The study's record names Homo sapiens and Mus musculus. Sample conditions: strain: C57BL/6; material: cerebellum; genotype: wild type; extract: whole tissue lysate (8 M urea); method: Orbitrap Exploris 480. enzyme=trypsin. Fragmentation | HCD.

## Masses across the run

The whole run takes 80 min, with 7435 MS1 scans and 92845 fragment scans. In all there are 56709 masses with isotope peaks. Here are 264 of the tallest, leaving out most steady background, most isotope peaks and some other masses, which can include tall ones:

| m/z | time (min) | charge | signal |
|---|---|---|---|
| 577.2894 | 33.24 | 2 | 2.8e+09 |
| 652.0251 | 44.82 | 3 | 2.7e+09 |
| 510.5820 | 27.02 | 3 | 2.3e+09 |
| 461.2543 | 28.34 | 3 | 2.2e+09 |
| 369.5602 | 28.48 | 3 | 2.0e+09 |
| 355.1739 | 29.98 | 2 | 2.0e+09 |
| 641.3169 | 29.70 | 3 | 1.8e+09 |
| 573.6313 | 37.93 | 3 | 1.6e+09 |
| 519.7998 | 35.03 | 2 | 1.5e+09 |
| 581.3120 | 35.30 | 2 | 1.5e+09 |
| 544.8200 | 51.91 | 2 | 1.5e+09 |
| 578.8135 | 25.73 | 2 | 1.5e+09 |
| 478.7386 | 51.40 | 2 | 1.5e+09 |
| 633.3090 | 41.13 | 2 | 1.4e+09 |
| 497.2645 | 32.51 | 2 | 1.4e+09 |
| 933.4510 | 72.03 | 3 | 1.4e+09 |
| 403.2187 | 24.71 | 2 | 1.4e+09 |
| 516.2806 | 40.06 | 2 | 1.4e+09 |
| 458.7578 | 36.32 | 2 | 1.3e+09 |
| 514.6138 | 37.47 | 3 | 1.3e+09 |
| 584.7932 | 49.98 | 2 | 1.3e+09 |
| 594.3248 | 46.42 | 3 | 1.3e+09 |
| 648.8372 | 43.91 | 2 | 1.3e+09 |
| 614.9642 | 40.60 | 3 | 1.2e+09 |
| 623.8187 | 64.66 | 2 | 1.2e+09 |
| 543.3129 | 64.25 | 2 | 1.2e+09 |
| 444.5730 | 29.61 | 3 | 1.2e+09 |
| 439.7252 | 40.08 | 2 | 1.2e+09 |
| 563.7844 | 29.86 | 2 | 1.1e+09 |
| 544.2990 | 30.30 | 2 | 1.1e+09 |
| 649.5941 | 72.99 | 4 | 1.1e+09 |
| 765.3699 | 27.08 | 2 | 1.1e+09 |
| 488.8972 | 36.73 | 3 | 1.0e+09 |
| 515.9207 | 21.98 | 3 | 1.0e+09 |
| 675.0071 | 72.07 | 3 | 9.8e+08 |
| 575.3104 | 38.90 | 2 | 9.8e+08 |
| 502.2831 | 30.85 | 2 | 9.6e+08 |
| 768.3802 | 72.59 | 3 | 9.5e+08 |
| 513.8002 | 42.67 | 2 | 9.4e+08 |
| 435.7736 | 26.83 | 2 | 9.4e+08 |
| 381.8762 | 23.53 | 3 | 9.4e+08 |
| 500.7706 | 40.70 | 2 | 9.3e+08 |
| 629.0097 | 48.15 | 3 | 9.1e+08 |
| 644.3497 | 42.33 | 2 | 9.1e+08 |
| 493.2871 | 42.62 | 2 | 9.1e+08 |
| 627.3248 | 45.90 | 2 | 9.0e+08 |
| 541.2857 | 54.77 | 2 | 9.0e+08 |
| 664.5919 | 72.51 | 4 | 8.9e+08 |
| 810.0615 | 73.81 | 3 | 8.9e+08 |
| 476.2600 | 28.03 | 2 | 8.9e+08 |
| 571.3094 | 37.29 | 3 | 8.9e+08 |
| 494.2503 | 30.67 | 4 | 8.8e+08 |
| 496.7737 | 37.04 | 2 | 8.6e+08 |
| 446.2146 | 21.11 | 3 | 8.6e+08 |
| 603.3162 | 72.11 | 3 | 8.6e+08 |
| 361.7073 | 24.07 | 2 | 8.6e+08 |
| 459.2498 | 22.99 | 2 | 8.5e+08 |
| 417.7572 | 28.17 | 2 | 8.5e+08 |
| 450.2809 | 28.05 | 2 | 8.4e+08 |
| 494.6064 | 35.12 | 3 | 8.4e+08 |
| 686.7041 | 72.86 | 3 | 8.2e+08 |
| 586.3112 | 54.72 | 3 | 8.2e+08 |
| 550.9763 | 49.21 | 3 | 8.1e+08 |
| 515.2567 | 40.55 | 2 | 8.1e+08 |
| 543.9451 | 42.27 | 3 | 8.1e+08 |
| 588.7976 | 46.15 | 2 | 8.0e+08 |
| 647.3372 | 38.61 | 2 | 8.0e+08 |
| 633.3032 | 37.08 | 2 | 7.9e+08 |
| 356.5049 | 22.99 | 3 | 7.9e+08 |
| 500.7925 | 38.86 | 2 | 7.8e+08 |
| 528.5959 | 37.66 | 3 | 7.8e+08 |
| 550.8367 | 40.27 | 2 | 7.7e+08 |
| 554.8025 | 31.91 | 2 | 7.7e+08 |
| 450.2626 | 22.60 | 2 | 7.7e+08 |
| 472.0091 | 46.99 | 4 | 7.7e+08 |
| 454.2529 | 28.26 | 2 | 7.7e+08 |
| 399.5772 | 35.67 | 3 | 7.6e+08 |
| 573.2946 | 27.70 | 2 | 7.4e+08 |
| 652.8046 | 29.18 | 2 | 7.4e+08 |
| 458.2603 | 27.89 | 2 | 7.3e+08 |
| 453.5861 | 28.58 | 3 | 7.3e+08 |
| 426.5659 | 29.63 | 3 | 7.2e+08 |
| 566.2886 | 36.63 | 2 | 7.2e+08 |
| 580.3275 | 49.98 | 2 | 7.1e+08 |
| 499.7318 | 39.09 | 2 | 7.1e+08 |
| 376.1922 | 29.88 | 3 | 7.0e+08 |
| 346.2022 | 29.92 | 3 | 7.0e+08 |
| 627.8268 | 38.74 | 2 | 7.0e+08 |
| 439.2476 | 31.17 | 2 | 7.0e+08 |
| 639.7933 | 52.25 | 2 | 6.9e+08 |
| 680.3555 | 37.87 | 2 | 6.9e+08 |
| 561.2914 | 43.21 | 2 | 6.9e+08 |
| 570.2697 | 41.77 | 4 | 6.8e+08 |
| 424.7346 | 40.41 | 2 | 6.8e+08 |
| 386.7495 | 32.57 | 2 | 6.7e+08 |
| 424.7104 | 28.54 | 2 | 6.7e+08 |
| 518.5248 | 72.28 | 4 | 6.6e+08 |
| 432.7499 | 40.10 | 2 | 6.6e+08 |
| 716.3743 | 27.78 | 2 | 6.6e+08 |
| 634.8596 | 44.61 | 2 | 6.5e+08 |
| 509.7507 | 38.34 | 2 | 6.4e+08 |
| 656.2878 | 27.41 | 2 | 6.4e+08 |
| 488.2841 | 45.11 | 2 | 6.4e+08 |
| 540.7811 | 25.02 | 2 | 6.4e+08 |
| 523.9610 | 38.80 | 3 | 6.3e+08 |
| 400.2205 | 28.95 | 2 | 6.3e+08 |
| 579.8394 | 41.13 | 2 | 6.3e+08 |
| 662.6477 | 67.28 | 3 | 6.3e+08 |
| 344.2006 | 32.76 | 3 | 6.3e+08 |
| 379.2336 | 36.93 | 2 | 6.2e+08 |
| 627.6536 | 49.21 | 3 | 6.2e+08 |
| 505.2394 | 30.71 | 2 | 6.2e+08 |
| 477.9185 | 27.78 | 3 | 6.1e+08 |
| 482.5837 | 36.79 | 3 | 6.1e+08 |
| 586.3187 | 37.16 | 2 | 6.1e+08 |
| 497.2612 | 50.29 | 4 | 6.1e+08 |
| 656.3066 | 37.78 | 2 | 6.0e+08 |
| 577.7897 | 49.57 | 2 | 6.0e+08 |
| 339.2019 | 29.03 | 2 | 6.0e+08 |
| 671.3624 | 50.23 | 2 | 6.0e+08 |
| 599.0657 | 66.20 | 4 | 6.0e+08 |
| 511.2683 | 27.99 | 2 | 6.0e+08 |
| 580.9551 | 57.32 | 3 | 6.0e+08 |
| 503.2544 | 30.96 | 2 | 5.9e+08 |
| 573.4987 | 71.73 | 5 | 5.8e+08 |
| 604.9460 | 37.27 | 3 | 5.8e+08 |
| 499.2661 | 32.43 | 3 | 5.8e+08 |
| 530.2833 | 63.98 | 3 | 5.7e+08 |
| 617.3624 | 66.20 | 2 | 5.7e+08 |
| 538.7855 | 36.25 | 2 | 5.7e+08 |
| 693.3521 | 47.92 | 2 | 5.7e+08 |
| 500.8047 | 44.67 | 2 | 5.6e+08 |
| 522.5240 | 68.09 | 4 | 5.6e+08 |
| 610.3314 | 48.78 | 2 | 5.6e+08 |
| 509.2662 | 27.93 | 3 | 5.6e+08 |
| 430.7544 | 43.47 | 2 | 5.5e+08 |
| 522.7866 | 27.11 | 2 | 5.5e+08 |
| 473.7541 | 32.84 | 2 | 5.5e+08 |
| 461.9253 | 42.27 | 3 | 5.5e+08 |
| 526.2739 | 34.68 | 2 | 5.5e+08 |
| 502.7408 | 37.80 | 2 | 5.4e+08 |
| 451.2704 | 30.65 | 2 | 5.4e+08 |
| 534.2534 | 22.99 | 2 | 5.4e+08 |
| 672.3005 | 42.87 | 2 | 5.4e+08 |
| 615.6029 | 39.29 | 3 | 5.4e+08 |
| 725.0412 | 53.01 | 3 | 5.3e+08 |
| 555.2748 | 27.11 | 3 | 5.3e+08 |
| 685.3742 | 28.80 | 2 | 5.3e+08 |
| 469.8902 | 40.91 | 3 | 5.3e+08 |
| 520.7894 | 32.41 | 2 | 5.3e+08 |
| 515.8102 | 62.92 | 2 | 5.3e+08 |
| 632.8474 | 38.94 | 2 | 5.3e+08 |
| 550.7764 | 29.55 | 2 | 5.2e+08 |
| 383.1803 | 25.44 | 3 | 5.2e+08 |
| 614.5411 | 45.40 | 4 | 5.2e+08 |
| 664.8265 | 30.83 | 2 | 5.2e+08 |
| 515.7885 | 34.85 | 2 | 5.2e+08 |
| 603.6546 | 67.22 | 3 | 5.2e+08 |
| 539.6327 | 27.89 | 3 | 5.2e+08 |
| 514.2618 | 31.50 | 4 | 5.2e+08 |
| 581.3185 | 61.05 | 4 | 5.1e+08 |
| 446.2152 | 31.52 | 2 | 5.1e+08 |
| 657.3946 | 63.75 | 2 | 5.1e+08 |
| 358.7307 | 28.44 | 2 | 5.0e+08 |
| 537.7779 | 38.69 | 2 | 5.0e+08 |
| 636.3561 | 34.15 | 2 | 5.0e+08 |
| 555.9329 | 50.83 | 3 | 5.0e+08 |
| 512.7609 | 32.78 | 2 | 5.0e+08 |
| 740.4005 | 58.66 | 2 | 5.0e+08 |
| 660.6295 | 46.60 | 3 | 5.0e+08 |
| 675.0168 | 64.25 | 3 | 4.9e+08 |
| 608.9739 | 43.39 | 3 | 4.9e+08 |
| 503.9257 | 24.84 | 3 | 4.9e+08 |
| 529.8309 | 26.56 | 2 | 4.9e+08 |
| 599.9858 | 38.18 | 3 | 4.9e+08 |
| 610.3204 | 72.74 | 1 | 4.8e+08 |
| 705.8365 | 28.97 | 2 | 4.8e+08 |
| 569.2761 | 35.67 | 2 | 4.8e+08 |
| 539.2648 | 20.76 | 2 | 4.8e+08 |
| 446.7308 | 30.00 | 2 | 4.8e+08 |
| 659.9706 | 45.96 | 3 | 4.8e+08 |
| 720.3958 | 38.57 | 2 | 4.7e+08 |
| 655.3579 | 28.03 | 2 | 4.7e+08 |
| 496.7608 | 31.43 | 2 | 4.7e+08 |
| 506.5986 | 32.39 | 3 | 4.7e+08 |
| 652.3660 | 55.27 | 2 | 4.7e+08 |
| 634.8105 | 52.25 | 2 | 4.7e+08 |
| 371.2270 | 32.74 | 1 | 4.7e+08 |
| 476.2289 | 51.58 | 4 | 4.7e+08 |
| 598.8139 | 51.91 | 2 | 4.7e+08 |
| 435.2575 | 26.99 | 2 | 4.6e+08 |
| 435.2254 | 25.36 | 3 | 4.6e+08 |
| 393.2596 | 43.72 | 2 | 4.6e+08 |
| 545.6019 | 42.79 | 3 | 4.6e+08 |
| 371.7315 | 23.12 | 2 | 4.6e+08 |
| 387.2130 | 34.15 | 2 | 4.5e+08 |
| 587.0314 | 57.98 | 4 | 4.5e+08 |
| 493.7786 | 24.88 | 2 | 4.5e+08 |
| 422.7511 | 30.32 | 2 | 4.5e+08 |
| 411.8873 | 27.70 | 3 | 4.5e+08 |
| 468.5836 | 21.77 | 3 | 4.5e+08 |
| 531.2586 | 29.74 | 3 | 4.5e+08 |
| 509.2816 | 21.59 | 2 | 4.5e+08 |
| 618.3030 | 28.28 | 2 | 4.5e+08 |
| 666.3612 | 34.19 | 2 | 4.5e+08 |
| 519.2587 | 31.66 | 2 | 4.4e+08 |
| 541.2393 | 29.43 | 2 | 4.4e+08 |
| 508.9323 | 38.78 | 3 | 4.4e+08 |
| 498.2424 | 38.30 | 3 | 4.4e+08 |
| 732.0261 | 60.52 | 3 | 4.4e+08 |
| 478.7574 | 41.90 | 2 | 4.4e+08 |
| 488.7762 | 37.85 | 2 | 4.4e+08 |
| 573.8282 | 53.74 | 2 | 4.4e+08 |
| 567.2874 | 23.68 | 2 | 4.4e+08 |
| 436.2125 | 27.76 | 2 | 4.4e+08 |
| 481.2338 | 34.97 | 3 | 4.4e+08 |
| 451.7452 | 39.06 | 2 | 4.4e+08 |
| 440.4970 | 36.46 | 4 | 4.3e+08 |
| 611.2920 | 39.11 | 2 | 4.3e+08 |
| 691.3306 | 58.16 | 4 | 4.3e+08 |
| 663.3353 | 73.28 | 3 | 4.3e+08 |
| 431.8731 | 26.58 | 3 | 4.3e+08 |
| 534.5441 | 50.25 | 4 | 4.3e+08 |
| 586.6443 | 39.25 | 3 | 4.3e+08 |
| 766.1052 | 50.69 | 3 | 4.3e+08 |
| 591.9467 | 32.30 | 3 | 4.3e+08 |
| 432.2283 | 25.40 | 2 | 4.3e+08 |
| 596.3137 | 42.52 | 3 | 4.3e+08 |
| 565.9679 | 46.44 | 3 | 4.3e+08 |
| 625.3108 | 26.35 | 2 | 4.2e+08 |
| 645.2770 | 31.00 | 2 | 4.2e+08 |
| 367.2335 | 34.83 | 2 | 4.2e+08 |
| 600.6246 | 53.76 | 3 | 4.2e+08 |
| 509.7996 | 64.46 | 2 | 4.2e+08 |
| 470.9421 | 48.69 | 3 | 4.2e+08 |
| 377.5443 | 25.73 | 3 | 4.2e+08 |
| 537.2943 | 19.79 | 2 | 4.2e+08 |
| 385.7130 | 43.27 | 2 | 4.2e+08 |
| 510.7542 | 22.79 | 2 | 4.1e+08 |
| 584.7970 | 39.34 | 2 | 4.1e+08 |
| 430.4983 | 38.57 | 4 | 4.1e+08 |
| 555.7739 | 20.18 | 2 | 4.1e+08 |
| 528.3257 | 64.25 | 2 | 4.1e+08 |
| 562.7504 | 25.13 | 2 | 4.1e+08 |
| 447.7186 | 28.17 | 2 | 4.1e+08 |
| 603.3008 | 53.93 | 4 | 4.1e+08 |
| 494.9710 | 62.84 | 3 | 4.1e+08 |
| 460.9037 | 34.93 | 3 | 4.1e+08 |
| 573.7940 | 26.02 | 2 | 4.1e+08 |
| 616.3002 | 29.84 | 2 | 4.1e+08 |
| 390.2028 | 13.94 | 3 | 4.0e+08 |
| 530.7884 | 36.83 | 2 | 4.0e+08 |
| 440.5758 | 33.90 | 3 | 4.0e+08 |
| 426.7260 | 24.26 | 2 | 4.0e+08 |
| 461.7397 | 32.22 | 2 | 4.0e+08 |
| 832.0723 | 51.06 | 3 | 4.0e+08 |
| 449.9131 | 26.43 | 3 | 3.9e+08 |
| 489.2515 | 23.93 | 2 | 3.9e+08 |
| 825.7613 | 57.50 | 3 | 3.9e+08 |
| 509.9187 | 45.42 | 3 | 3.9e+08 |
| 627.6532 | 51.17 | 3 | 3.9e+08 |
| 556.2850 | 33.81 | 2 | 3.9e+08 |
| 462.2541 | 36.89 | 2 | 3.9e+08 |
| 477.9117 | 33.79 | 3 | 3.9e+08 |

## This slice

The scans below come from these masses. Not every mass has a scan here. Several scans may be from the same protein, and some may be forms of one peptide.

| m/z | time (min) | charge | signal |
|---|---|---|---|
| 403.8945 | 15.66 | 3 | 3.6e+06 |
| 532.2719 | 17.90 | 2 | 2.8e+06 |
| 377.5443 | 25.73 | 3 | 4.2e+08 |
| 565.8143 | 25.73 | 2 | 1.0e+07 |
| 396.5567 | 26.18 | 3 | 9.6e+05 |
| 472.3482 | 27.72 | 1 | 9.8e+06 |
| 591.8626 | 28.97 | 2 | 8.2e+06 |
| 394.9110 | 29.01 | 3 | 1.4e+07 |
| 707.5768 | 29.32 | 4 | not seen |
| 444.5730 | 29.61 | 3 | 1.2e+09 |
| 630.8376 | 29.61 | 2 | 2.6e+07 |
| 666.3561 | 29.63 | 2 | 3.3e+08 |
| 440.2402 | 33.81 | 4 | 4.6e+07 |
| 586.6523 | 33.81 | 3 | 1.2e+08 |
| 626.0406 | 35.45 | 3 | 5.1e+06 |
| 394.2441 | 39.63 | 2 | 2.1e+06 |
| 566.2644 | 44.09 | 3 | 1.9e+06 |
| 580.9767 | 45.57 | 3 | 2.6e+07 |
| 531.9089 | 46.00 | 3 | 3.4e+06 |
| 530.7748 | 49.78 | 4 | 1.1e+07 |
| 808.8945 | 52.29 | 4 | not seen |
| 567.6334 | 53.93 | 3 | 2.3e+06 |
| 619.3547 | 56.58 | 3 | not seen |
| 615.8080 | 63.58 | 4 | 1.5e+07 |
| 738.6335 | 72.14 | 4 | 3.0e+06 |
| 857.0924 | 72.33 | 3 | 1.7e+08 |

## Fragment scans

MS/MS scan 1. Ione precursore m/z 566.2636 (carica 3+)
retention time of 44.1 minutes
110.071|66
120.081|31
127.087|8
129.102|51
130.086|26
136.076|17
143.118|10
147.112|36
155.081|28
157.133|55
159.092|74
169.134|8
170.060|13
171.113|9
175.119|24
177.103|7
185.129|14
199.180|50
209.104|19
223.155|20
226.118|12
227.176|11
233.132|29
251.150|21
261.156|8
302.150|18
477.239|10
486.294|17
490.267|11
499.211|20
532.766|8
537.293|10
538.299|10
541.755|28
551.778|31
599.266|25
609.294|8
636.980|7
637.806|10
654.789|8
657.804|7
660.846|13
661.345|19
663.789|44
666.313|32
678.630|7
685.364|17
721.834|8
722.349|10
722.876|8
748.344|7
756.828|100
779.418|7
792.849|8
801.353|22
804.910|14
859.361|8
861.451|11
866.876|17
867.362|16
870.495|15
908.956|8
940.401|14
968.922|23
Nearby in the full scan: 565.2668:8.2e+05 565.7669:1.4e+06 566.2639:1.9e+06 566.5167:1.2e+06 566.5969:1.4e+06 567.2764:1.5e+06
Sequence: ALWEDEGVRACYER
Chance of being right: 0.99
Fragment ions: 756.828: y12^2 | 159.092: Imm-W | 157.133: a2 | 663.789: y11^2 | 541.755: y9^2 | 599.266: y10^2 | 175.119: y1 | 801.353: b7 | 136.076: Imm-Y | 185.129: b2 | 477.239: y8^2 | 654.789: y11-H2O^2

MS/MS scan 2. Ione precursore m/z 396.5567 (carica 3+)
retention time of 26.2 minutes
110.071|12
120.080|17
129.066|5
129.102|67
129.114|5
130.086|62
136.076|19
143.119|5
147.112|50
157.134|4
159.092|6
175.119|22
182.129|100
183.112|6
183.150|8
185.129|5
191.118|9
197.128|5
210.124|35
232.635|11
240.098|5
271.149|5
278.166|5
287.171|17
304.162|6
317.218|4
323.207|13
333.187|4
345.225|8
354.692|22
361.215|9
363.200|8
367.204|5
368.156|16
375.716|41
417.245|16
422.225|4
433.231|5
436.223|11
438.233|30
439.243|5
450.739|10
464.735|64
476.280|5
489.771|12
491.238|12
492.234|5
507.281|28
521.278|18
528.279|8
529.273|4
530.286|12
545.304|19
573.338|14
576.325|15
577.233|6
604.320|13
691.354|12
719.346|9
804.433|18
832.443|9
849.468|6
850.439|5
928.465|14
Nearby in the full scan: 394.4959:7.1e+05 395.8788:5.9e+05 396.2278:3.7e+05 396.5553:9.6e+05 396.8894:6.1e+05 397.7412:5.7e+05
Sequence: not identified

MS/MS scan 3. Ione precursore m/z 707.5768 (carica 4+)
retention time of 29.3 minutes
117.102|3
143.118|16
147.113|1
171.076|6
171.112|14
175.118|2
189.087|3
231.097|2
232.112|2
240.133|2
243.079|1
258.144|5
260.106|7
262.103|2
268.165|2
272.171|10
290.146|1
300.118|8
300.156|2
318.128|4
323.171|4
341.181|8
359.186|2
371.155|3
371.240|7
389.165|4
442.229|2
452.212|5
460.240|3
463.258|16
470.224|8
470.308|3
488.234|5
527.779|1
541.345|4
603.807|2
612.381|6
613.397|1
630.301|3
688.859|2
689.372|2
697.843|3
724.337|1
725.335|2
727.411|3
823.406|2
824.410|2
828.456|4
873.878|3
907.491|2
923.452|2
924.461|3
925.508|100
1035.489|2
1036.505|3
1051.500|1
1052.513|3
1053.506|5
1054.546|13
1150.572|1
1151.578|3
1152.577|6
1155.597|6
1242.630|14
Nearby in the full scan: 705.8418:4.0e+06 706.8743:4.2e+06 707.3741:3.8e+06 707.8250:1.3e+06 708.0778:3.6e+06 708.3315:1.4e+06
Sequence: ILHVNGFNGEGGEEDPQAARSNSDGEK
Chance of being right: 0.60
Fragment ions: 258.144: y2-H2O | 630.301: y12^2 | 873.878: y17^2 | 147.113: y1
Another precursor seems to contribute: AVSTEPTDAAVVPR (2+), giving 171.112: b2 | 175.118: y1 | 272.171: y2 | 371.240: y3 | 470.308: y4 | 488.234: b5 | 541.345: y5 | 612.381: y6 | 727.411: y7 | 828.456: y8 | 925.508: y9 | 1054.546: y10 | 1155.597: y11 | 1242.630: y12

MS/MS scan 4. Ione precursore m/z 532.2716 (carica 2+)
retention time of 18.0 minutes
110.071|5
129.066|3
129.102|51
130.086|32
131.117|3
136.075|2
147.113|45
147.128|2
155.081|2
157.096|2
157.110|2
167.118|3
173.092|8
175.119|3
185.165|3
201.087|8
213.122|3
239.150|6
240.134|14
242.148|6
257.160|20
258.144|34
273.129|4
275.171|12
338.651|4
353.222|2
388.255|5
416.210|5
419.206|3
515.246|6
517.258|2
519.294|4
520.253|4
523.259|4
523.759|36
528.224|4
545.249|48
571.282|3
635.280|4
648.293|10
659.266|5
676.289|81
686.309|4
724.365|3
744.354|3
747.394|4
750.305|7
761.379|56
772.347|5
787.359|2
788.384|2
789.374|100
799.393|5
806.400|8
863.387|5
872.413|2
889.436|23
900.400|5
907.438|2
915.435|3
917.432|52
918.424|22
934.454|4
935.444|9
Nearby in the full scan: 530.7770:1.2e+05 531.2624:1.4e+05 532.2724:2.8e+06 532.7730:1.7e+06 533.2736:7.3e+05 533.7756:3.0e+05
Sequence: RMQEMLQK
Chance of being right: 0.99
Fragment ions: 789.374: b6 | 676.289: b5 | 761.379: a6 | 917.432: b7 | 129.102: y1-H2O | 545.249: b4 | 147.113: y1 | 523.759: precursor-NH3^2 | 258.144: y2-NH3 | 130.086: y1-NH3 | 889.436: a7 | 257.160: y2-H2O | 275.171: y2 | 648.293: a5 | 242.148: internal-LQ | 772.347: b6-NH3 | 416.210: b3 | 900.400: b7-NH3 | 659.266: b5-NH3 | 388.255: y3 | 528.224: b4-NH3 | 273.129: b4^2 | 519.294: y4 | 338.651: b5^2 | 517.258: a4 | 907.438: y7

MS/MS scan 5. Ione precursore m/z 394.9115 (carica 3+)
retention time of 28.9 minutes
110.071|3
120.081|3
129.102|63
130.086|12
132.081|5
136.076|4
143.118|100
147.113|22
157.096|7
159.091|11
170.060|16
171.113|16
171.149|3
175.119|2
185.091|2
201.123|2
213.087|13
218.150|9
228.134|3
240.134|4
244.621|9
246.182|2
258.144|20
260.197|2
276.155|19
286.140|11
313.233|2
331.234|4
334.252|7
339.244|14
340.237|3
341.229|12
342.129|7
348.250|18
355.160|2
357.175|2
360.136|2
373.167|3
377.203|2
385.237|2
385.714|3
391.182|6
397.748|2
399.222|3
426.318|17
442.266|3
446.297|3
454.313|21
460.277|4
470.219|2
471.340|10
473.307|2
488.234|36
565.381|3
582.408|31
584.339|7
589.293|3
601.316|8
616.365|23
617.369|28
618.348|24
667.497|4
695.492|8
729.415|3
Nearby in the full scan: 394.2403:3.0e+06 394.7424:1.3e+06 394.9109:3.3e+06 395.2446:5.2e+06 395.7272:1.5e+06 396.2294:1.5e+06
Sequence: RLAIKLPDEK
Chance of being right: 0.99
Fragment ions: 129.102: y1-H2O | 488.234: y4 | 582.408: b5 | 147.113: y1 | 454.313: b4 | 258.144: y2-H2O | 276.155: y2 | 348.250: b6^2 | 426.318: a4 | 339.244: b6-H2O^2 | 341.229: b3 | 130.086: y1-NH3 | 244.621: y4^2 | 695.492: b6 | 601.316: y5 | 342.129: internal-PDE | 391.182: y3 | 667.497: a6 | 729.415: y6 | 565.381: b5-NH3 | 373.167: y3-H2O | 313.233: a3

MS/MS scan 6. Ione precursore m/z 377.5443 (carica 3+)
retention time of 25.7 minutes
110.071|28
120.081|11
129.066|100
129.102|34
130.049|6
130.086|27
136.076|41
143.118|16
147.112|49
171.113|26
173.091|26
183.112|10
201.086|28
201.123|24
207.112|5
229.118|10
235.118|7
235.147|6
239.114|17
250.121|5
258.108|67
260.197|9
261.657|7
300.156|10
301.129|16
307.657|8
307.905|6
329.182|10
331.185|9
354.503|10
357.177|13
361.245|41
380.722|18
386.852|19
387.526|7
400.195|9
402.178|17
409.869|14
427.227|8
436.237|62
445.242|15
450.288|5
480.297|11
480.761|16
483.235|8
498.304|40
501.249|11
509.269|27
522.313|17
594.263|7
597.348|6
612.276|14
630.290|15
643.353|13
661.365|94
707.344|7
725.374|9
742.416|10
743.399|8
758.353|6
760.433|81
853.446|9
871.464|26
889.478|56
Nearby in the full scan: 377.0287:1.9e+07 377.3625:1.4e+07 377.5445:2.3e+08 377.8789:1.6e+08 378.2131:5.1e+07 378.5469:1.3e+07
Sequence: LGAEVYHTLK
Chance of being right: 0.99
Fragment ions: 129.066: internal-GA | 661.365: y5 | 760.433: y6 | 258.108: internal-GAE | 436.237: y7-H2O^2 | 889.478: y7 | 147.112: y1 | 361.245: y3 | 136.076: Imm-Y | 498.304: y4 | 129.102: y1-H2O | 110.071: Imm-H | 201.086: internal-AE | 130.086: y1-NH3 | 509.269: y9^2 | 871.464: y7-H2O | 173.091: internal-AE-CO | 171.113: b2 | 201.123: internal-EV-CO | 380.722: y6^2 | 402.178: internal-YHT | 239.114: internal-HT | 143.118: a2 | 301.129: internal-YH | 480.761: y8^2 | 445.242: y7^2 | 643.353: y5-H2O | 357.177: internal-GAEV | 480.297: y4-H2O | 501.249: internal-VYHT | 229.118: internal-EV | 300.156: internal-AEV | 260.197: y2 | 331.185: y5^2 | 400.195: internal-VYH

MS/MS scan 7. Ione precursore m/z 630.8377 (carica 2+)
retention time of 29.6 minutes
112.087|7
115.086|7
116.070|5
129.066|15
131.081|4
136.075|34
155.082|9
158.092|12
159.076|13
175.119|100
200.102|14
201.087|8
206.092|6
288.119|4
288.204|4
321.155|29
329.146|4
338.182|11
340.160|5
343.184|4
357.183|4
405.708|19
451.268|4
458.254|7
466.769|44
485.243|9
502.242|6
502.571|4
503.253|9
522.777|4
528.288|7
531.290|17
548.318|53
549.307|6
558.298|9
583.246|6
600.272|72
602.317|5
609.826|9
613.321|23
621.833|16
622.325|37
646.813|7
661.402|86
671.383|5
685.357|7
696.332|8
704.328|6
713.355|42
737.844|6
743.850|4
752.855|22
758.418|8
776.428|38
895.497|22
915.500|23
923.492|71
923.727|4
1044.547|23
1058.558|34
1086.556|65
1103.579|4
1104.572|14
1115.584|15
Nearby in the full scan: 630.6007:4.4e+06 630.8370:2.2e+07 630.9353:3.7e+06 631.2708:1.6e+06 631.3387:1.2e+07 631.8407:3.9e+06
Sequence: GAAERDLPLYR
Chance of being right: 0.99
Fragment ions: 175.119: y1 | 661.402: y5 | 600.272: b6 | 923.492: b9 | 1086.556: b10 | 548.318: y4 | 466.769: y7^2 | 713.355: b7 | 776.428: y6 | 622.325: precursor-NH3^2 | 1058.558: a10 | 136.075: Imm-Y | 321.155: y2-NH3 | 1044.547: y8-NH3 | 915.500: y7-NH3 | 895.497: a9 | 405.708: b8^2 | 531.290: y8^2 | 621.833: precursor-H2O^2 | 1115.584: y9-NH3 | 129.066: b2 | 200.102: b3 | 158.092: y1-NH3 | 338.182: y2 | 558.298: y9-NH3^2 | 485.243: b5 | 696.332: b7-NH3 | 201.087: internal-AE | 758.418: y6-H2O | 685.357: a7 | 458.254: y7-NH3^2 | 112.087: Imm-R-NH3 | 583.246: b6-NH3 | 329.146: b4 | 451.268: y3 | 357.183: b7^2 | 522.777: y8-NH3^2

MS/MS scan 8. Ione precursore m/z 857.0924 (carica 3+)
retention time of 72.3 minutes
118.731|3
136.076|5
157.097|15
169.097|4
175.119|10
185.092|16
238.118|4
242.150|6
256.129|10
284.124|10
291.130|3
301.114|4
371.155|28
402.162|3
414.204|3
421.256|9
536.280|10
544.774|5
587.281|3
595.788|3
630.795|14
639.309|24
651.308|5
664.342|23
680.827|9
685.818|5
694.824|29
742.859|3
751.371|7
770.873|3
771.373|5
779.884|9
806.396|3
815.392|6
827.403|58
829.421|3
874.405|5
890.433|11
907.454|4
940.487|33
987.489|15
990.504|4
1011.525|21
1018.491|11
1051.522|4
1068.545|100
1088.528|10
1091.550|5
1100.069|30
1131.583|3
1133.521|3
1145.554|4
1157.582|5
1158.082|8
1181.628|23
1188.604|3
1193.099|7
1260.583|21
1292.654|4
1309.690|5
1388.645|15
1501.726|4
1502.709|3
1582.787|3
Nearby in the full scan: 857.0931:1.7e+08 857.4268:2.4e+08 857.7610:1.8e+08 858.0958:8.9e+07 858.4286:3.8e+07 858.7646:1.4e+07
Sequence: SPADPSRYITGDQLGALYQDFVR
Chance of being right: 0.99
Fragment ions: 1068.545: y9 | 827.403: y6 | 940.487: y7 | 1100.069: y19^2 | 694.824: b13^2 | 371.155: b4 | 1181.628: y10 | 664.342: y5 | 1260.583: b12 | 1011.525: y8 | 185.092: b2 | 987.489: b9 | 1388.645: b13 | 157.097: a2 | 630.795: b12^2 | 284.124: internal-PAD | 1088.528: b10 | 175.119: y1 | 256.129: b3 | 536.280: y4 | 421.256: y3 | 779.884: b15^2 | 1158.082: y20^2 isotope | 1193.099: y21^2 | 751.371: b14^2 | 815.392: b16^2 | 242.150: internal-QL | 874.405: b8 | 1091.550: y19-NH3^2 | 685.818: b13-H2O^2 | 136.076: Imm-Y | 1309.690: y11 | 1157.582: y20^2 | 771.373: b15-NH3^2 | 544.774: b10^2 | 238.118: b3-H2O | 1501.726: b14 | 1292.654: y11-NH3 | 169.097: internal-PA | 301.114: internal-GDQ | 1145.554: b11 | 414.204: y6^2 | 1582.787: y14 | 806.396: b16-H2O^2 | 402.162: internal-TGDQ | 770.873: b15-H2O^2 | 742.859: b14-NH3^2

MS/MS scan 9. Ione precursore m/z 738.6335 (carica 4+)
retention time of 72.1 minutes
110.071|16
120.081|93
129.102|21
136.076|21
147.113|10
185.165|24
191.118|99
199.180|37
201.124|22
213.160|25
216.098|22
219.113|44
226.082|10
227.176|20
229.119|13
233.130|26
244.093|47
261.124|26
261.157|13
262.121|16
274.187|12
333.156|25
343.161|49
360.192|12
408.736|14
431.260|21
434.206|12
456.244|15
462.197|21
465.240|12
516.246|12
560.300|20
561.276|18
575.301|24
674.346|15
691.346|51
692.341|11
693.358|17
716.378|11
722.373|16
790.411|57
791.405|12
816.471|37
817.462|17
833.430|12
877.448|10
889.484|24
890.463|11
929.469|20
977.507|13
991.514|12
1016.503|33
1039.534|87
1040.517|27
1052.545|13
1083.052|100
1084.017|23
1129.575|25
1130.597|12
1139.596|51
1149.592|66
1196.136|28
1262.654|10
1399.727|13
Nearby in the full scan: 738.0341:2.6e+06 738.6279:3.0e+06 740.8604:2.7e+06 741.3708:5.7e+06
Sequence: AFNEVIISPAMLHEHLPYVVMEGLNK
Chance of being right: 0.99
Fragment ions: 1083.052: y19^2 | 191.118: a2 | 120.081: Imm-F | 1039.534: y18^2 | 1149.592: y10 | 790.411: y7 | 1139.596: y20^2 | 691.346: y6 | 343.161: internal-NEV | 244.093: internal-NE | 219.113: b2 | 199.180: internal-II-CO | 1196.136: y21^2 | 233.130: internal-PY-CO | 261.124: internal-PY | 333.156: b3 | 213.160: internal-VI | 889.484: y8 | 185.165: internal-VI-CO | 575.301: y10^2 | 201.124: internal-IS | 216.098: internal-NE-CO | 431.260: y4 | 129.102: y1-H2O | 462.197: b4 | 136.076: Imm-Y | 227.176: internal-II | 560.300: y5 | 561.276: b5 | 693.358: y18^3 | 262.121: internal-FN | 722.373: y19^3 | 110.071: Imm-H | 456.244: internal-NEVI | 674.346: b6 | 1052.545: y9 | 261.157: y2 | 229.119: internal-EV | 1399.727: y12 | 1130.597: y20-H2O^2 | 434.206: a4 | 833.430: y14^2 | 360.192: internal-PYV | 147.113: y1 | 226.082: internal-NE-H2O

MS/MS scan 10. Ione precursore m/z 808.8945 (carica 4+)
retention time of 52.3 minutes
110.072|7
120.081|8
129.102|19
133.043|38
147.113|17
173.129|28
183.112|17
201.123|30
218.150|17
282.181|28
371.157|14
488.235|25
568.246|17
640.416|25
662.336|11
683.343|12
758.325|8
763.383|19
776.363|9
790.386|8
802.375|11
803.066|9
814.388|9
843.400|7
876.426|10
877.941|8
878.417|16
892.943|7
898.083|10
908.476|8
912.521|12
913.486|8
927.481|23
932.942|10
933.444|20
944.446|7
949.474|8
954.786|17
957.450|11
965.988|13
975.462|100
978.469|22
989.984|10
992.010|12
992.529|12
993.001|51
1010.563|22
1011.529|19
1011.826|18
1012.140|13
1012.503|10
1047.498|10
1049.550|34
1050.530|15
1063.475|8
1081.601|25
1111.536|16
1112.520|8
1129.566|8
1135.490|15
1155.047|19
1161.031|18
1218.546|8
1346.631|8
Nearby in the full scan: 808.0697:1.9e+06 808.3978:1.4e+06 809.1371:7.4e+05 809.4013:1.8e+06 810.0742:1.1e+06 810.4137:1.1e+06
Sequence: VTVAGLAGKDPVQC[+57.0215]SRDVMIC[+57.0215]PDTSLEDAK
Chance of being right: 0.99
Fragment ions: 975.462: y9 | 993.001: b19^2 | 133.043: Imm-C(cam) | 1049.550: b20^2 | 201.123: b2 | 173.129: a2 | 282.181: b3-H2O | 488.235: y9^2 | 927.481: b18^2 | 978.469: y27^3 | 763.383: y7 | 129.102: y1-H2O | 1161.031: y20^2 | 147.113: y1 | 218.150: y2 | 954.786: y26^3 | 568.246: y10^2 | 183.112: b2-H2O | 878.417: y8 | 1135.490: y10 | 912.521: b10 | 662.336: y6 | 957.450: y9-H2O | 898.083: y24^3 | 1346.631: y24^2 | 1218.546: y21^2 | 877.941: b17^2 | 1129.566: b21^2

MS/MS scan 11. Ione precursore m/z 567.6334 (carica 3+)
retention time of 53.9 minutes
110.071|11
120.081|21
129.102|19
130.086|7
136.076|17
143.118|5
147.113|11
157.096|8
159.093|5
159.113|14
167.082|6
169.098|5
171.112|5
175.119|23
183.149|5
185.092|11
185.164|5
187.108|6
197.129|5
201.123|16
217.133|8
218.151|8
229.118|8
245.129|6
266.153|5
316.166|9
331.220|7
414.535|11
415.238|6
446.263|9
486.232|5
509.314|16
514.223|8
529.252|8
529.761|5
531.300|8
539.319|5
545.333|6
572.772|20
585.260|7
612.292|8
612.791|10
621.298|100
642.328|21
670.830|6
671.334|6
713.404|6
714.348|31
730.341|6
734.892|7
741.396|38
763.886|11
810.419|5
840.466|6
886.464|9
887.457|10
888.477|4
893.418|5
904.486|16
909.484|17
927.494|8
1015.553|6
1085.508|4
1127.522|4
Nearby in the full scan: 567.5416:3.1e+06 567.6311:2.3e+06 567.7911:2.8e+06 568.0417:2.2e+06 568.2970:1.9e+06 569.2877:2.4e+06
Sequence: [-18.0106]-ESAPFAVIGSNTVVEAK
Chance of being right: 0.35
Fragment ions: 120.081: Imm-F | 129.102: y1-H2O | 904.486: y9 | 201.123: y2-NH3 | 147.113: y1 | 887.457: y9-NH3 | 886.464: y9-H2O | 446.263: y4 | 514.223: b5 | 218.151: y2 | 585.260: b6 | 130.086: y1-NH3 | 545.333: y5

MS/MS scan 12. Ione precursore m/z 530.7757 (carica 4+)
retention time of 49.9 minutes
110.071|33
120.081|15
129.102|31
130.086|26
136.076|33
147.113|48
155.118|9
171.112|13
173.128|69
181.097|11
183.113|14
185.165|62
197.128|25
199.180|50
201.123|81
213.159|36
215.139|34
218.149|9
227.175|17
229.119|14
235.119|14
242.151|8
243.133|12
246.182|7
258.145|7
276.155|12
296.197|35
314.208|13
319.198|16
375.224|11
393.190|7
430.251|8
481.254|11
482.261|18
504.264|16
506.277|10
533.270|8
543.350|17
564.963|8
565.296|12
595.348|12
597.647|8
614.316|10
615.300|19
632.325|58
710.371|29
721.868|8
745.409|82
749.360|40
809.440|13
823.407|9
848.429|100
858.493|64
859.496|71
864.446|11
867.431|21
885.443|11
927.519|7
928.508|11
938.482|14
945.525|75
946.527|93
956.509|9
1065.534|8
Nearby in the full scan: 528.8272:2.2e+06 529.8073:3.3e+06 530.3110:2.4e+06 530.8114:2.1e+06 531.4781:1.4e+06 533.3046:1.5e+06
Sequence: EILDSRGNPTVEVDLYTAK
Chance of being right: 0.99
Fragment ions: 201.123: y2-NH3 | 147.113: y1 | 215.139: a2 | 136.076: Imm-Y | 129.102: y1-H2O | 710.371: y6 | 130.086: y1-NH3 | 867.431: b8-H2O | 482.261: y4 | 319.198: y3 | 938.482: y8 | 809.440: y7 | 595.348: y5 | 243.133: b2 | 885.443: b8 | 218.149: y2 | 1065.534: b10-H2O | 533.270: b10-H2O^2
Another precursor seems to contribute: LSLLQEVEK (2+), giving 276.155: y2 | 314.208: b3 | 375.224: y3 | 504.264: y4 | 632.325: y5 | 745.409: y6 | 858.493: y7 | 945.525: y8

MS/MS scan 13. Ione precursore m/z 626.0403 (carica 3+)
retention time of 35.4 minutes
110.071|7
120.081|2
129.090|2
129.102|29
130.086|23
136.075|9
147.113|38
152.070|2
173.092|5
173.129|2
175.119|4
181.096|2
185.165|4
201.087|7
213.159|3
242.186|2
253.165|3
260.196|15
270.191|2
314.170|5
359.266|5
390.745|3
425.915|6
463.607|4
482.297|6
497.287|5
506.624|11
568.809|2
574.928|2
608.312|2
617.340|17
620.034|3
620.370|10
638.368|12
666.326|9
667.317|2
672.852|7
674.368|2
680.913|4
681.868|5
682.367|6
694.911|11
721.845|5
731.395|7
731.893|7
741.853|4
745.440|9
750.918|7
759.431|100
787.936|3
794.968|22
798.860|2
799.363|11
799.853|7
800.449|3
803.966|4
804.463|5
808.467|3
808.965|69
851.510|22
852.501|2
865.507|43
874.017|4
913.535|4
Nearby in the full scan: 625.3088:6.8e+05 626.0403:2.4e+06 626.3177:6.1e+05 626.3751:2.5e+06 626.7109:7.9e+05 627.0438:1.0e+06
Sequence: IRSHISIRPSQLEVLK
Chance of being right: 0.90
Fragment ions: 759.431: b13^2 | 808.965: b14^2 | 865.507: b15^2 | 147.113: y1 | 129.102: y1-H2O | 130.086: y1-NH3 | 794.968: y14-H2O^2 | 260.196: y2 | 638.368: b11^2 | 694.911: b12^2 | 620.370: precursor-NH3^3 | 110.071: Imm-H | 750.918: b13-NH3^2 | 482.297: b8^2 | 359.266: y3 | 804.463: y14^2 isotope | 185.165: internal-VL-CO | 913.535: y8 | 803.966: y14^2 | 253.165: b2-NH3 | 800.449: b14-NH3^2 | 620.034: precursor-H2O^3 | 213.159: internal-VL | 242.186: y2-H2O | 270.191: b2

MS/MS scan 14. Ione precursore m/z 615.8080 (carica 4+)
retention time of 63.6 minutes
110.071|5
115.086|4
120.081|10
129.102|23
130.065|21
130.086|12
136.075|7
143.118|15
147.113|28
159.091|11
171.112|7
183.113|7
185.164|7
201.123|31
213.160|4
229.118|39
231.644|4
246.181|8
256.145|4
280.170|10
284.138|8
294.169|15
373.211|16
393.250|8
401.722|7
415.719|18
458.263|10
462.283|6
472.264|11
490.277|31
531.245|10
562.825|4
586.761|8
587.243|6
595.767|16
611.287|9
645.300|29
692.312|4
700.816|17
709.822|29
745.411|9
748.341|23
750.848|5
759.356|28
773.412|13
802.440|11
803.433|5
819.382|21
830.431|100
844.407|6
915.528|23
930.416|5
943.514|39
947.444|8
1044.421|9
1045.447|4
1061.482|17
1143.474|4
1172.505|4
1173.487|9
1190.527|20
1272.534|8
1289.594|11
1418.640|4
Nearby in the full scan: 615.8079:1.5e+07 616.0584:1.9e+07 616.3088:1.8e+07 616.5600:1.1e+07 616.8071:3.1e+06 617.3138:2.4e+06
Sequence: GRLYPWGIVEVENQAHCDFVK
Chance of being right: 0.99
Fragment ions: 830.431: b7 | 229.118: internal-VE | 943.514: b8 | 490.277: b4 | 201.123: internal-VE-CO | 645.300: y11^2 | 709.822: y12^2 | 759.356: y13^2 | 147.113: y1 | 748.341: y6 | 129.102: y1-H2O | 819.382: y7 | 1190.527: y10 | 415.719: b7^2 | 1061.482: y9 | 700.816: y12-H2O^2 | 595.767: y10^2 | 143.118: internal-GI-CO | 294.169: b5^2 | 773.412: b6 | 130.086: y1-NH3 | 1289.594: y11 | 159.091: Imm-W | 802.440: a7 | 472.264: b8^2 | 531.245: y9^2 | 120.081: Imm-F | 611.287: y5 | 745.411: a6 | 284.138: internal-PW | 246.181: y2 | 947.444: y8 | 586.761: y10-H2O^2 | 393.250: y3 | 136.075: Imm-Y | 185.164: internal-IV-CO | 171.112: internal-GI | 462.283: a4 | 844.407: y15^2 | 110.071: Imm-H | 750.848: y13-NH3^2 | 930.416: y8-NH3 | 1172.505: y10-H2O | 256.145: internal-PW-CO | 213.160: internal-IV | 1418.640: y12

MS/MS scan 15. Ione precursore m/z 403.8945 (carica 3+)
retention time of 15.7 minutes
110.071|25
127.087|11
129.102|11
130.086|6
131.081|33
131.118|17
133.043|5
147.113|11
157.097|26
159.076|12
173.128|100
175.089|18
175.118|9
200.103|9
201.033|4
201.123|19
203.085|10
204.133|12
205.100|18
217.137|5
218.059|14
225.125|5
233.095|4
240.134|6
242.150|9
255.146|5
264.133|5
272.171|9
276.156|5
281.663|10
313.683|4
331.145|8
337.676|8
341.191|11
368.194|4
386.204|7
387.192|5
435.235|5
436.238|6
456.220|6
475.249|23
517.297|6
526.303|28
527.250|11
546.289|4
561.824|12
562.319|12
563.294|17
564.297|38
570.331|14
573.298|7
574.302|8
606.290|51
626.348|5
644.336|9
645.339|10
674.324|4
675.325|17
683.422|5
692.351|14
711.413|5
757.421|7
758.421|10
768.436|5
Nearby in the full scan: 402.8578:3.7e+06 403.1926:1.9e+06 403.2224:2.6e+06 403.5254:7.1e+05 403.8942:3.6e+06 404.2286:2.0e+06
Sequence: SAVRVGIADGHK
Chance of being right: 0.99
Fragment ions: 131.081: a2 | 526.303: y10^2 | 110.071: Imm-H | 570.331: b6 | 159.076: b2 | 561.824: y11^2 | 341.191: y3 | 147.113: y1 | 527.250: y5 | 129.102: y1-H2O | 242.150: internal-GIA | 456.220: y4 | 517.297: y10-H2O^2 | 240.134: b3-H2O | 130.086: y1-NH3 | 264.133: y5^2 | 683.422: b7

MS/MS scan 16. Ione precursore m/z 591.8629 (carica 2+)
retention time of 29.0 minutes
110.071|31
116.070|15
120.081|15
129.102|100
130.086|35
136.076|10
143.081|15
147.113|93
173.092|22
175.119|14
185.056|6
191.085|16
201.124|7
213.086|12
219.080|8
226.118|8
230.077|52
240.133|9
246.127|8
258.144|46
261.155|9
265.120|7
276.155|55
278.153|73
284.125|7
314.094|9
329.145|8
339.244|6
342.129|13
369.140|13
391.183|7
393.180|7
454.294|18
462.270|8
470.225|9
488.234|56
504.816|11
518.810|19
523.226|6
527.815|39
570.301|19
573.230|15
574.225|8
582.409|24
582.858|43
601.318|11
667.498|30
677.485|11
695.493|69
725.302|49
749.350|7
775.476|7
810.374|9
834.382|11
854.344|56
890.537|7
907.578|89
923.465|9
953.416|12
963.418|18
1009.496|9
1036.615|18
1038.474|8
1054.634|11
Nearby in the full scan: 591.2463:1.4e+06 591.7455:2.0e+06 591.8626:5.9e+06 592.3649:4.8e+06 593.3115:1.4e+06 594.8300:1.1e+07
The same neutral mass as scan 5, at another charge and at about the same time. The peaks in common include scan 5's b5, b6, y1, y2, y3, y4 and y5.
Sequence: RLAIKLPDEK
Chance of being right: 0.99
Fragment ions: 129.102: y1-H2O | 147.113: y1 | 907.578: b8 | 695.493: b6 | 488.234: y4 | 276.155: y2 | 258.144: y2-H2O | 582.858: precursor-H2O^2 | 130.086: y1-NH3 | 667.498: a6 | 582.409: b5 | 518.810: b9^2 | 454.294: b8^2 | 1036.615: b9 | 342.129: internal-PDE | 213.086: internal-PD | 601.318: y5 | 677.485: b6-H2O | 470.225: y4-H2O | 391.183: y3 | 890.537: b8-NH3 | 339.244: b6-H2O^2

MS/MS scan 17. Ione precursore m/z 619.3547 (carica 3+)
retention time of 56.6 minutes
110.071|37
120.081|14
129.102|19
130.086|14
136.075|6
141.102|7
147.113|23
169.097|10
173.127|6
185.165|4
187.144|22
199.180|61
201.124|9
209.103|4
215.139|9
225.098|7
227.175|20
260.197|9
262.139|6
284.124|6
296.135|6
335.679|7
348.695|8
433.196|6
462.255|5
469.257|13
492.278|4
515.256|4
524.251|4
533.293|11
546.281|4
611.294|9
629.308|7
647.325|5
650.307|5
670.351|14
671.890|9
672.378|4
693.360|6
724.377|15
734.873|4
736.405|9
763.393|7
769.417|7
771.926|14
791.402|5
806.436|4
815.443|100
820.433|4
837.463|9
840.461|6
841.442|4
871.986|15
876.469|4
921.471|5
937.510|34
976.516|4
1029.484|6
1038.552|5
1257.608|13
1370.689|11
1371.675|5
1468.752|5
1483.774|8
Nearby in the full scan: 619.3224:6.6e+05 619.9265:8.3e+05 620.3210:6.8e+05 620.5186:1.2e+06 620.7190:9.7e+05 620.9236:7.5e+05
Sequence: LLSAEERINQTVEILK
Chance of being right: 0.99
Fragment ions: 815.443: y14^2 | 199.180: a2 | 147.113: y1 | 187.144: y3^2 | 227.175: b2 | 129.102: y1-H2O | 871.986: y15^2 | 771.926: y13^2 | 130.086: y1-NH3 | 201.124: internal-LS | 260.197: y2 | 736.405: y12^2 | 671.890: y11^2 | 1483.774: b13 | 173.127: internal-LS-CO | 806.436: y14-H2O^2

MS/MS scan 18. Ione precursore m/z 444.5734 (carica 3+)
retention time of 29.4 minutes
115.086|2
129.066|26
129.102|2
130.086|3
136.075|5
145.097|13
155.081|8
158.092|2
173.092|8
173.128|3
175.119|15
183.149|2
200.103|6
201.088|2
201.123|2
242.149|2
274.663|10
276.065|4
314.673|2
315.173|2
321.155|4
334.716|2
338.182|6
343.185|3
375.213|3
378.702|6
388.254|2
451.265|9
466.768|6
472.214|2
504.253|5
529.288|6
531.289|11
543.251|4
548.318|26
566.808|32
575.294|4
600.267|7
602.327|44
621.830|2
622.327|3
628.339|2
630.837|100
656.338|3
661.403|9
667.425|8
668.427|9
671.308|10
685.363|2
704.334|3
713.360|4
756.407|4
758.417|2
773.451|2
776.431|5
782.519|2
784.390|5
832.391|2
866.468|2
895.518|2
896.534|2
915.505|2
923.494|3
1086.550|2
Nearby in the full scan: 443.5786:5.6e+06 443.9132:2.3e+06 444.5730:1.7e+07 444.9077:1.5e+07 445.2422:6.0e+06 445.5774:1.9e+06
Compared with scan 7, this peptide measures about 71.04 Da heavier. The two peak together, so the shorter may have broken off the longer in the ion source. The peaks in common include that scan's y1, y2, y3, y4, y5, y6, y7^2 and y8^2. Shifted by that mass: scan 7's b2 to 200.103 (b3 here), b6 to 671.308 (b7 here), b7 to 784.390 (b8 here).
Sequence: AGAAERDLPLYR
Chance of being right: 0.99
Fragment ions: 630.837: y11^2 | 602.327: y10^2 | 566.808: y9^2 | 548.318: y4 | 129.066: b2 | 175.119: y1 | 531.289: y8^2 | 671.308: b7 | 274.663: y4^2 | 451.265: y3 | 661.403: y5 | 173.092: internal-AE-CO | 200.103: b3 | 338.182: y2 | 466.768: y7^2 | 136.075: Imm-Y | 784.390: b8 | 776.431: y6 | 321.155: y2-NH3 | 622.327: y11-NH3^2 | 621.830: y11-H2O^2 | 472.214: internal-AERD | 915.505: y7-NH3 | 758.417: y6-H2O | 201.088: internal-AE | 158.092: y1-NH3

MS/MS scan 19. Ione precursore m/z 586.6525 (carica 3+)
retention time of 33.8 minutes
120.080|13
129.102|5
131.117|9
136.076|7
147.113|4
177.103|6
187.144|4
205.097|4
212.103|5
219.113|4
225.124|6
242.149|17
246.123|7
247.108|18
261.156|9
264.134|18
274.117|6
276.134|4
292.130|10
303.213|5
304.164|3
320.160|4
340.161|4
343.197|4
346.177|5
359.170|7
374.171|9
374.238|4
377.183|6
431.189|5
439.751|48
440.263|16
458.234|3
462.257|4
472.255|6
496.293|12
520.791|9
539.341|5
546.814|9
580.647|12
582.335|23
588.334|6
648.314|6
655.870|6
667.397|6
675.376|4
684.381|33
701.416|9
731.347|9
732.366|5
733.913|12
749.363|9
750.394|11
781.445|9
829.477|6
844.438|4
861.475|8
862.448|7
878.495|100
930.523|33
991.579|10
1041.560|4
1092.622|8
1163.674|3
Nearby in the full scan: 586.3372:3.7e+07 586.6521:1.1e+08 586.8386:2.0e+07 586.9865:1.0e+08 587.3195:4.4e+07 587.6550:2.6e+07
Sequence: QYVGFATLPNQVHRK
Chance of being right: 0.99
Fragment ions: 878.495: y7 | 439.751: y7^2 | 684.381: y12^2 | 582.335: y10^2 | 264.134: a2 | 120.080: Imm-F | 580.647: precursor-H2O^3 | 496.293: y8^2 | 733.913: y13^2 | 991.579: y8 | 292.130: b2 | 546.814: y9^2 | 781.445: y6 | 374.171: b3-NH3 | 749.363: b7-H2O | 861.475: y7-NH3 | 1092.622: y9 | 136.076: Imm-Y | 862.448: b8-H2O | 274.117: b2-H2O | 667.397: y5 | 655.870: y11^2 | 648.314: b6-H2O | 377.183: internal-GFAT | 177.103: internal-GF-CO | 129.102: y1-H2O | 303.213: y2 | 539.341: y4 | 431.189: b4-NH3 | 212.103: internal-PN | 340.161: internal-PNQ | 219.113: internal-FA | 147.113: y1 | 276.134: internal-GFA | 205.097: internal-GF | 675.376: y12-H2O^2 | 320.160: internal-YVG | 304.164: internal-VGF | 1163.674: y10

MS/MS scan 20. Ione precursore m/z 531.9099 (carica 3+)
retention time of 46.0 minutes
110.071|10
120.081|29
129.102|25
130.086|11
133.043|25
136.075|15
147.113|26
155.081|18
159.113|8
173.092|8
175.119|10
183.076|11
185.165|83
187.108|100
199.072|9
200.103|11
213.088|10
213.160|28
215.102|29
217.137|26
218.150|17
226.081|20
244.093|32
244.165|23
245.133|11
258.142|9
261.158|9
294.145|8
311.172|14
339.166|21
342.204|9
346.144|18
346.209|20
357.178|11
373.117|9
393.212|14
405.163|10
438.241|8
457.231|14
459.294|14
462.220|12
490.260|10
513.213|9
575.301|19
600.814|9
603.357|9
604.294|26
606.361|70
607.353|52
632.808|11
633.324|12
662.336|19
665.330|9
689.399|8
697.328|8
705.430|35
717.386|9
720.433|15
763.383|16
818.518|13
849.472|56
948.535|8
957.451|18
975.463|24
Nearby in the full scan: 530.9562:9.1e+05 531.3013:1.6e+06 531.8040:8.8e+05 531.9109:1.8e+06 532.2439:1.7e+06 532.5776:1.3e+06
Relative to scan 10, the neutral mass is about 1638.84 Da lighter. Shared peaks include scan 10's y1, y2, y6, y7 and y9.
Sequence: DVMIC[+57.0215]PDTSLEDAK
Chance of being right: 0.99
Fragment ions: 187.108: a2 | 215.102: b2 | 147.113: y1 | 129.102: y1-H2O | 133.043: Imm-C(cam) | 975.463: y9 | 575.301: y5 | 662.336: y6 | 346.144: b3 | 957.451: y9-H2O | 218.150: y2 | 763.383: y7 | 462.220: y4 | 130.086: y1-NH3 | 405.163: internal-MIC[+57.0215] | 373.117: internal-C[+57.0215]PD

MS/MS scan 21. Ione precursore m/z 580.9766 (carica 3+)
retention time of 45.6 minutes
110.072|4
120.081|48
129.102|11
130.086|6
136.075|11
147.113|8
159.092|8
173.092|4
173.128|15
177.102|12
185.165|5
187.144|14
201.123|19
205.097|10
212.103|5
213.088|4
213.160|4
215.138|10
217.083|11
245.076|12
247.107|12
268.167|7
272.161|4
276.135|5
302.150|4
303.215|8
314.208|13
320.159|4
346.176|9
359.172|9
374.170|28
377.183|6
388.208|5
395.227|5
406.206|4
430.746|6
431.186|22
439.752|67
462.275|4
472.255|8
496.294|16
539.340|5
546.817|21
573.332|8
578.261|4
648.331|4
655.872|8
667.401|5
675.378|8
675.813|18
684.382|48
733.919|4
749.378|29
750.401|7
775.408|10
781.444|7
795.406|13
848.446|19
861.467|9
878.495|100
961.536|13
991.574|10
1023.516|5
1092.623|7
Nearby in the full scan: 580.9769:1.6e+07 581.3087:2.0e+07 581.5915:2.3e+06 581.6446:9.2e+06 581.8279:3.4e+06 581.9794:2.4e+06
Relative to scan 19, the neutral mass is about 17.03 Da lighter. Shared peaks include scan 19's y7^2, y8, y8^2, y9, y9^2, y11^2, y12^2 and y13^2.
Sequence: [-17.0265]-QYVGFATLPNQVHRK
Chance of being right: 0.99
Fragment ions: 878.495: y7 | 439.752: y7^2 | 120.081: Imm-F | 684.382: y12^2 | 374.170: b3 | 546.817: y9^2 | 496.294: y8^2 | 187.144: internal-TL-CO | 177.102: internal-GF-CO | 247.107: a2 | 136.075: Imm-Y | 129.102: y1-H2O | 205.097: internal-GF | 215.138: internal-TL | 991.574: y8 | 346.176: a3 | 861.467: y7-NH3 | 655.872: y11^2 | 573.332: y10-H2O^2 | 675.378: y12-H2O^2 | 147.113: y1 | 303.215: y2 | 1092.623: y9 | 781.444: y6 | 377.183: internal-GFAT | 130.086: y1-NH3 | 212.103: internal-PN | 667.401: y5 | 276.135: internal-GFA | 539.340: y4 | 173.092: internal-AT | 110.072: Imm-H | 733.919: y13^2 | 578.261: b5 | 320.159: internal-YVG

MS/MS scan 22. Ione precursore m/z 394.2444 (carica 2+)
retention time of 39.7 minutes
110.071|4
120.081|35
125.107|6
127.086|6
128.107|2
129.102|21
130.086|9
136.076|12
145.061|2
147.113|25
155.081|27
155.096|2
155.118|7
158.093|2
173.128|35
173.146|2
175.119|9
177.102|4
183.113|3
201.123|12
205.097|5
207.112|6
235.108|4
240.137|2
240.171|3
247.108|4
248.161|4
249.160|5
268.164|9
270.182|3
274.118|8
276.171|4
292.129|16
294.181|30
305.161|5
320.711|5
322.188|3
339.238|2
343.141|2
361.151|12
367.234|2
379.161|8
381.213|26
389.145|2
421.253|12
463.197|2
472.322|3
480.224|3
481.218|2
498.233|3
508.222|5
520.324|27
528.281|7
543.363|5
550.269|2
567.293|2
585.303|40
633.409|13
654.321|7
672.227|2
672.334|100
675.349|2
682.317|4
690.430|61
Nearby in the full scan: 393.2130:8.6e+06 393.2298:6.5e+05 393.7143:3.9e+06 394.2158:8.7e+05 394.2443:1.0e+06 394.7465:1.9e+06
Sequence: PGIVVFR
Chance of being right: 0.99
Fragment ions: 690.430: y6 | 120.081: Imm-F | 520.324: y4 | 155.081: b2 | 633.409: y5 | 421.253: y3 | 268.164: b3 | 175.119: y1 | 127.086: a2 | 305.161: y2-NH3 | 240.171: a3 | 322.188: y2 | 270.182: internal-GIV | 339.238: a4 | 158.093: y1-NH3 | 367.234: b4

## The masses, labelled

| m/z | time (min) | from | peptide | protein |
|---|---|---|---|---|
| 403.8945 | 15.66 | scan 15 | SAVRVGIADGHK | Pfkp |
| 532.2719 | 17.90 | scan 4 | RMQEMLQK | Septin5 |
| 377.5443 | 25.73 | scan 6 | LGAEVYHTLK | Eno2 |
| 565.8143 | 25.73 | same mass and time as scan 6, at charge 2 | LGAEVYHTLK | Eno2 |
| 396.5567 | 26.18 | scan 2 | not assigned | - |
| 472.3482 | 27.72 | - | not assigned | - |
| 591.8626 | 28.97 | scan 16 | RLAIKLPDEK | Pfkp |
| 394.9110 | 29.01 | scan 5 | RLAIKLPDEK | Pfkp |
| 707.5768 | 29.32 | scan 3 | ILHVNGFNGEGGEEDPQAARSNSDGEK (uncertain) | Gnas, if the peptide is right |
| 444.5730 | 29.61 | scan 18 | AGAAERDLPLYR | Eno2 |
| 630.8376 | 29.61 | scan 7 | GAAERDLPLYR | Eno2 |
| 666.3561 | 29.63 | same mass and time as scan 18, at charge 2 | AGAAERDLPLYR | Eno2 |
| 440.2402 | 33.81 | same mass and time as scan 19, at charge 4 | QYVGFATLPNQVHRK | Septin5 |
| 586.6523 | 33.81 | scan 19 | QYVGFATLPNQVHRK | Septin5 |
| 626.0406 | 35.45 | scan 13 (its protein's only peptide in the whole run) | IRSHISIRPSQLEVLK | Ptpmt1 (rests on one peptide) |
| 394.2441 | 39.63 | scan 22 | PGIVVFR | Dagla |
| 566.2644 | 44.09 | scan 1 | ALWEDEGVRACYER | Gnas |
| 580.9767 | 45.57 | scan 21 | [-17.0265]-QYVGFATLPNQVHRK | Septin5 |
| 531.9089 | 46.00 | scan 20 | DVMIC[+57.0215]PDTSLEDAK | Park7 |
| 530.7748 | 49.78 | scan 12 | EILDSRGNPTVEVDLYTAK | Eno2 |
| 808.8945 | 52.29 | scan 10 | VTVAGLAGKDPVQC[+57.0215]SRDVMIC[+57.0215]PDTSLEDAK | Park7 |
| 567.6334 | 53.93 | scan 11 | [-18.0106]-ESAPFAVIGSNTVVEAK (only a guess) | Septin5, if the peptide is right |
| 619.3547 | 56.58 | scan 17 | LLSAEERINQTVEILK | Septin5 |
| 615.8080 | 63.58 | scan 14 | GRLYPWGIVEVENQAHCDFVK | Septin5 |
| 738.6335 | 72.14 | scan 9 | AFNEVIISPAMLHEHLPYVVMEGLNK | Dagla |
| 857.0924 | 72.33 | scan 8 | SPADPSRYITGDQLGALYQDFVR | Eno2 |

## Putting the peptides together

- Scans 4, 14, 17, 19 and 21: 4 peptides of Septin-5 (Septin5, Q9Z2Q6). These scans cover residues 23-37, 75-90, 262-282 and 354-361 of its 369 residues. Scan 11 may belong here too.
- Scans 5, 15 and 16: 2 peptides of ATP-dependent 6-phosphofructokinase, platelet type (Pfkp, Q9WUA3). These scans cover residues 395-404 and 430-441 of its 784 residues.
- Scans 6, 7, 8, 12 and 18: 5 peptides of Gamma-enolase (Eno2, P17183). These scans cover residues 10-28, 121-132, 184-193 and 263-285 of its 434 residues.
- Scans 9 and 22: 2 peptides of Diacylglycerol lipase-alpha (Dagla, Q6WQJ1). These scans cover residues 2-8 and 637-662 of its 1044 residues.
- Scans 10 and 20: 2 peptides of Parkinson disease protein 7 homolog (Park7, Q99LX0). These scans cover residues 33-62 of its 189 residues.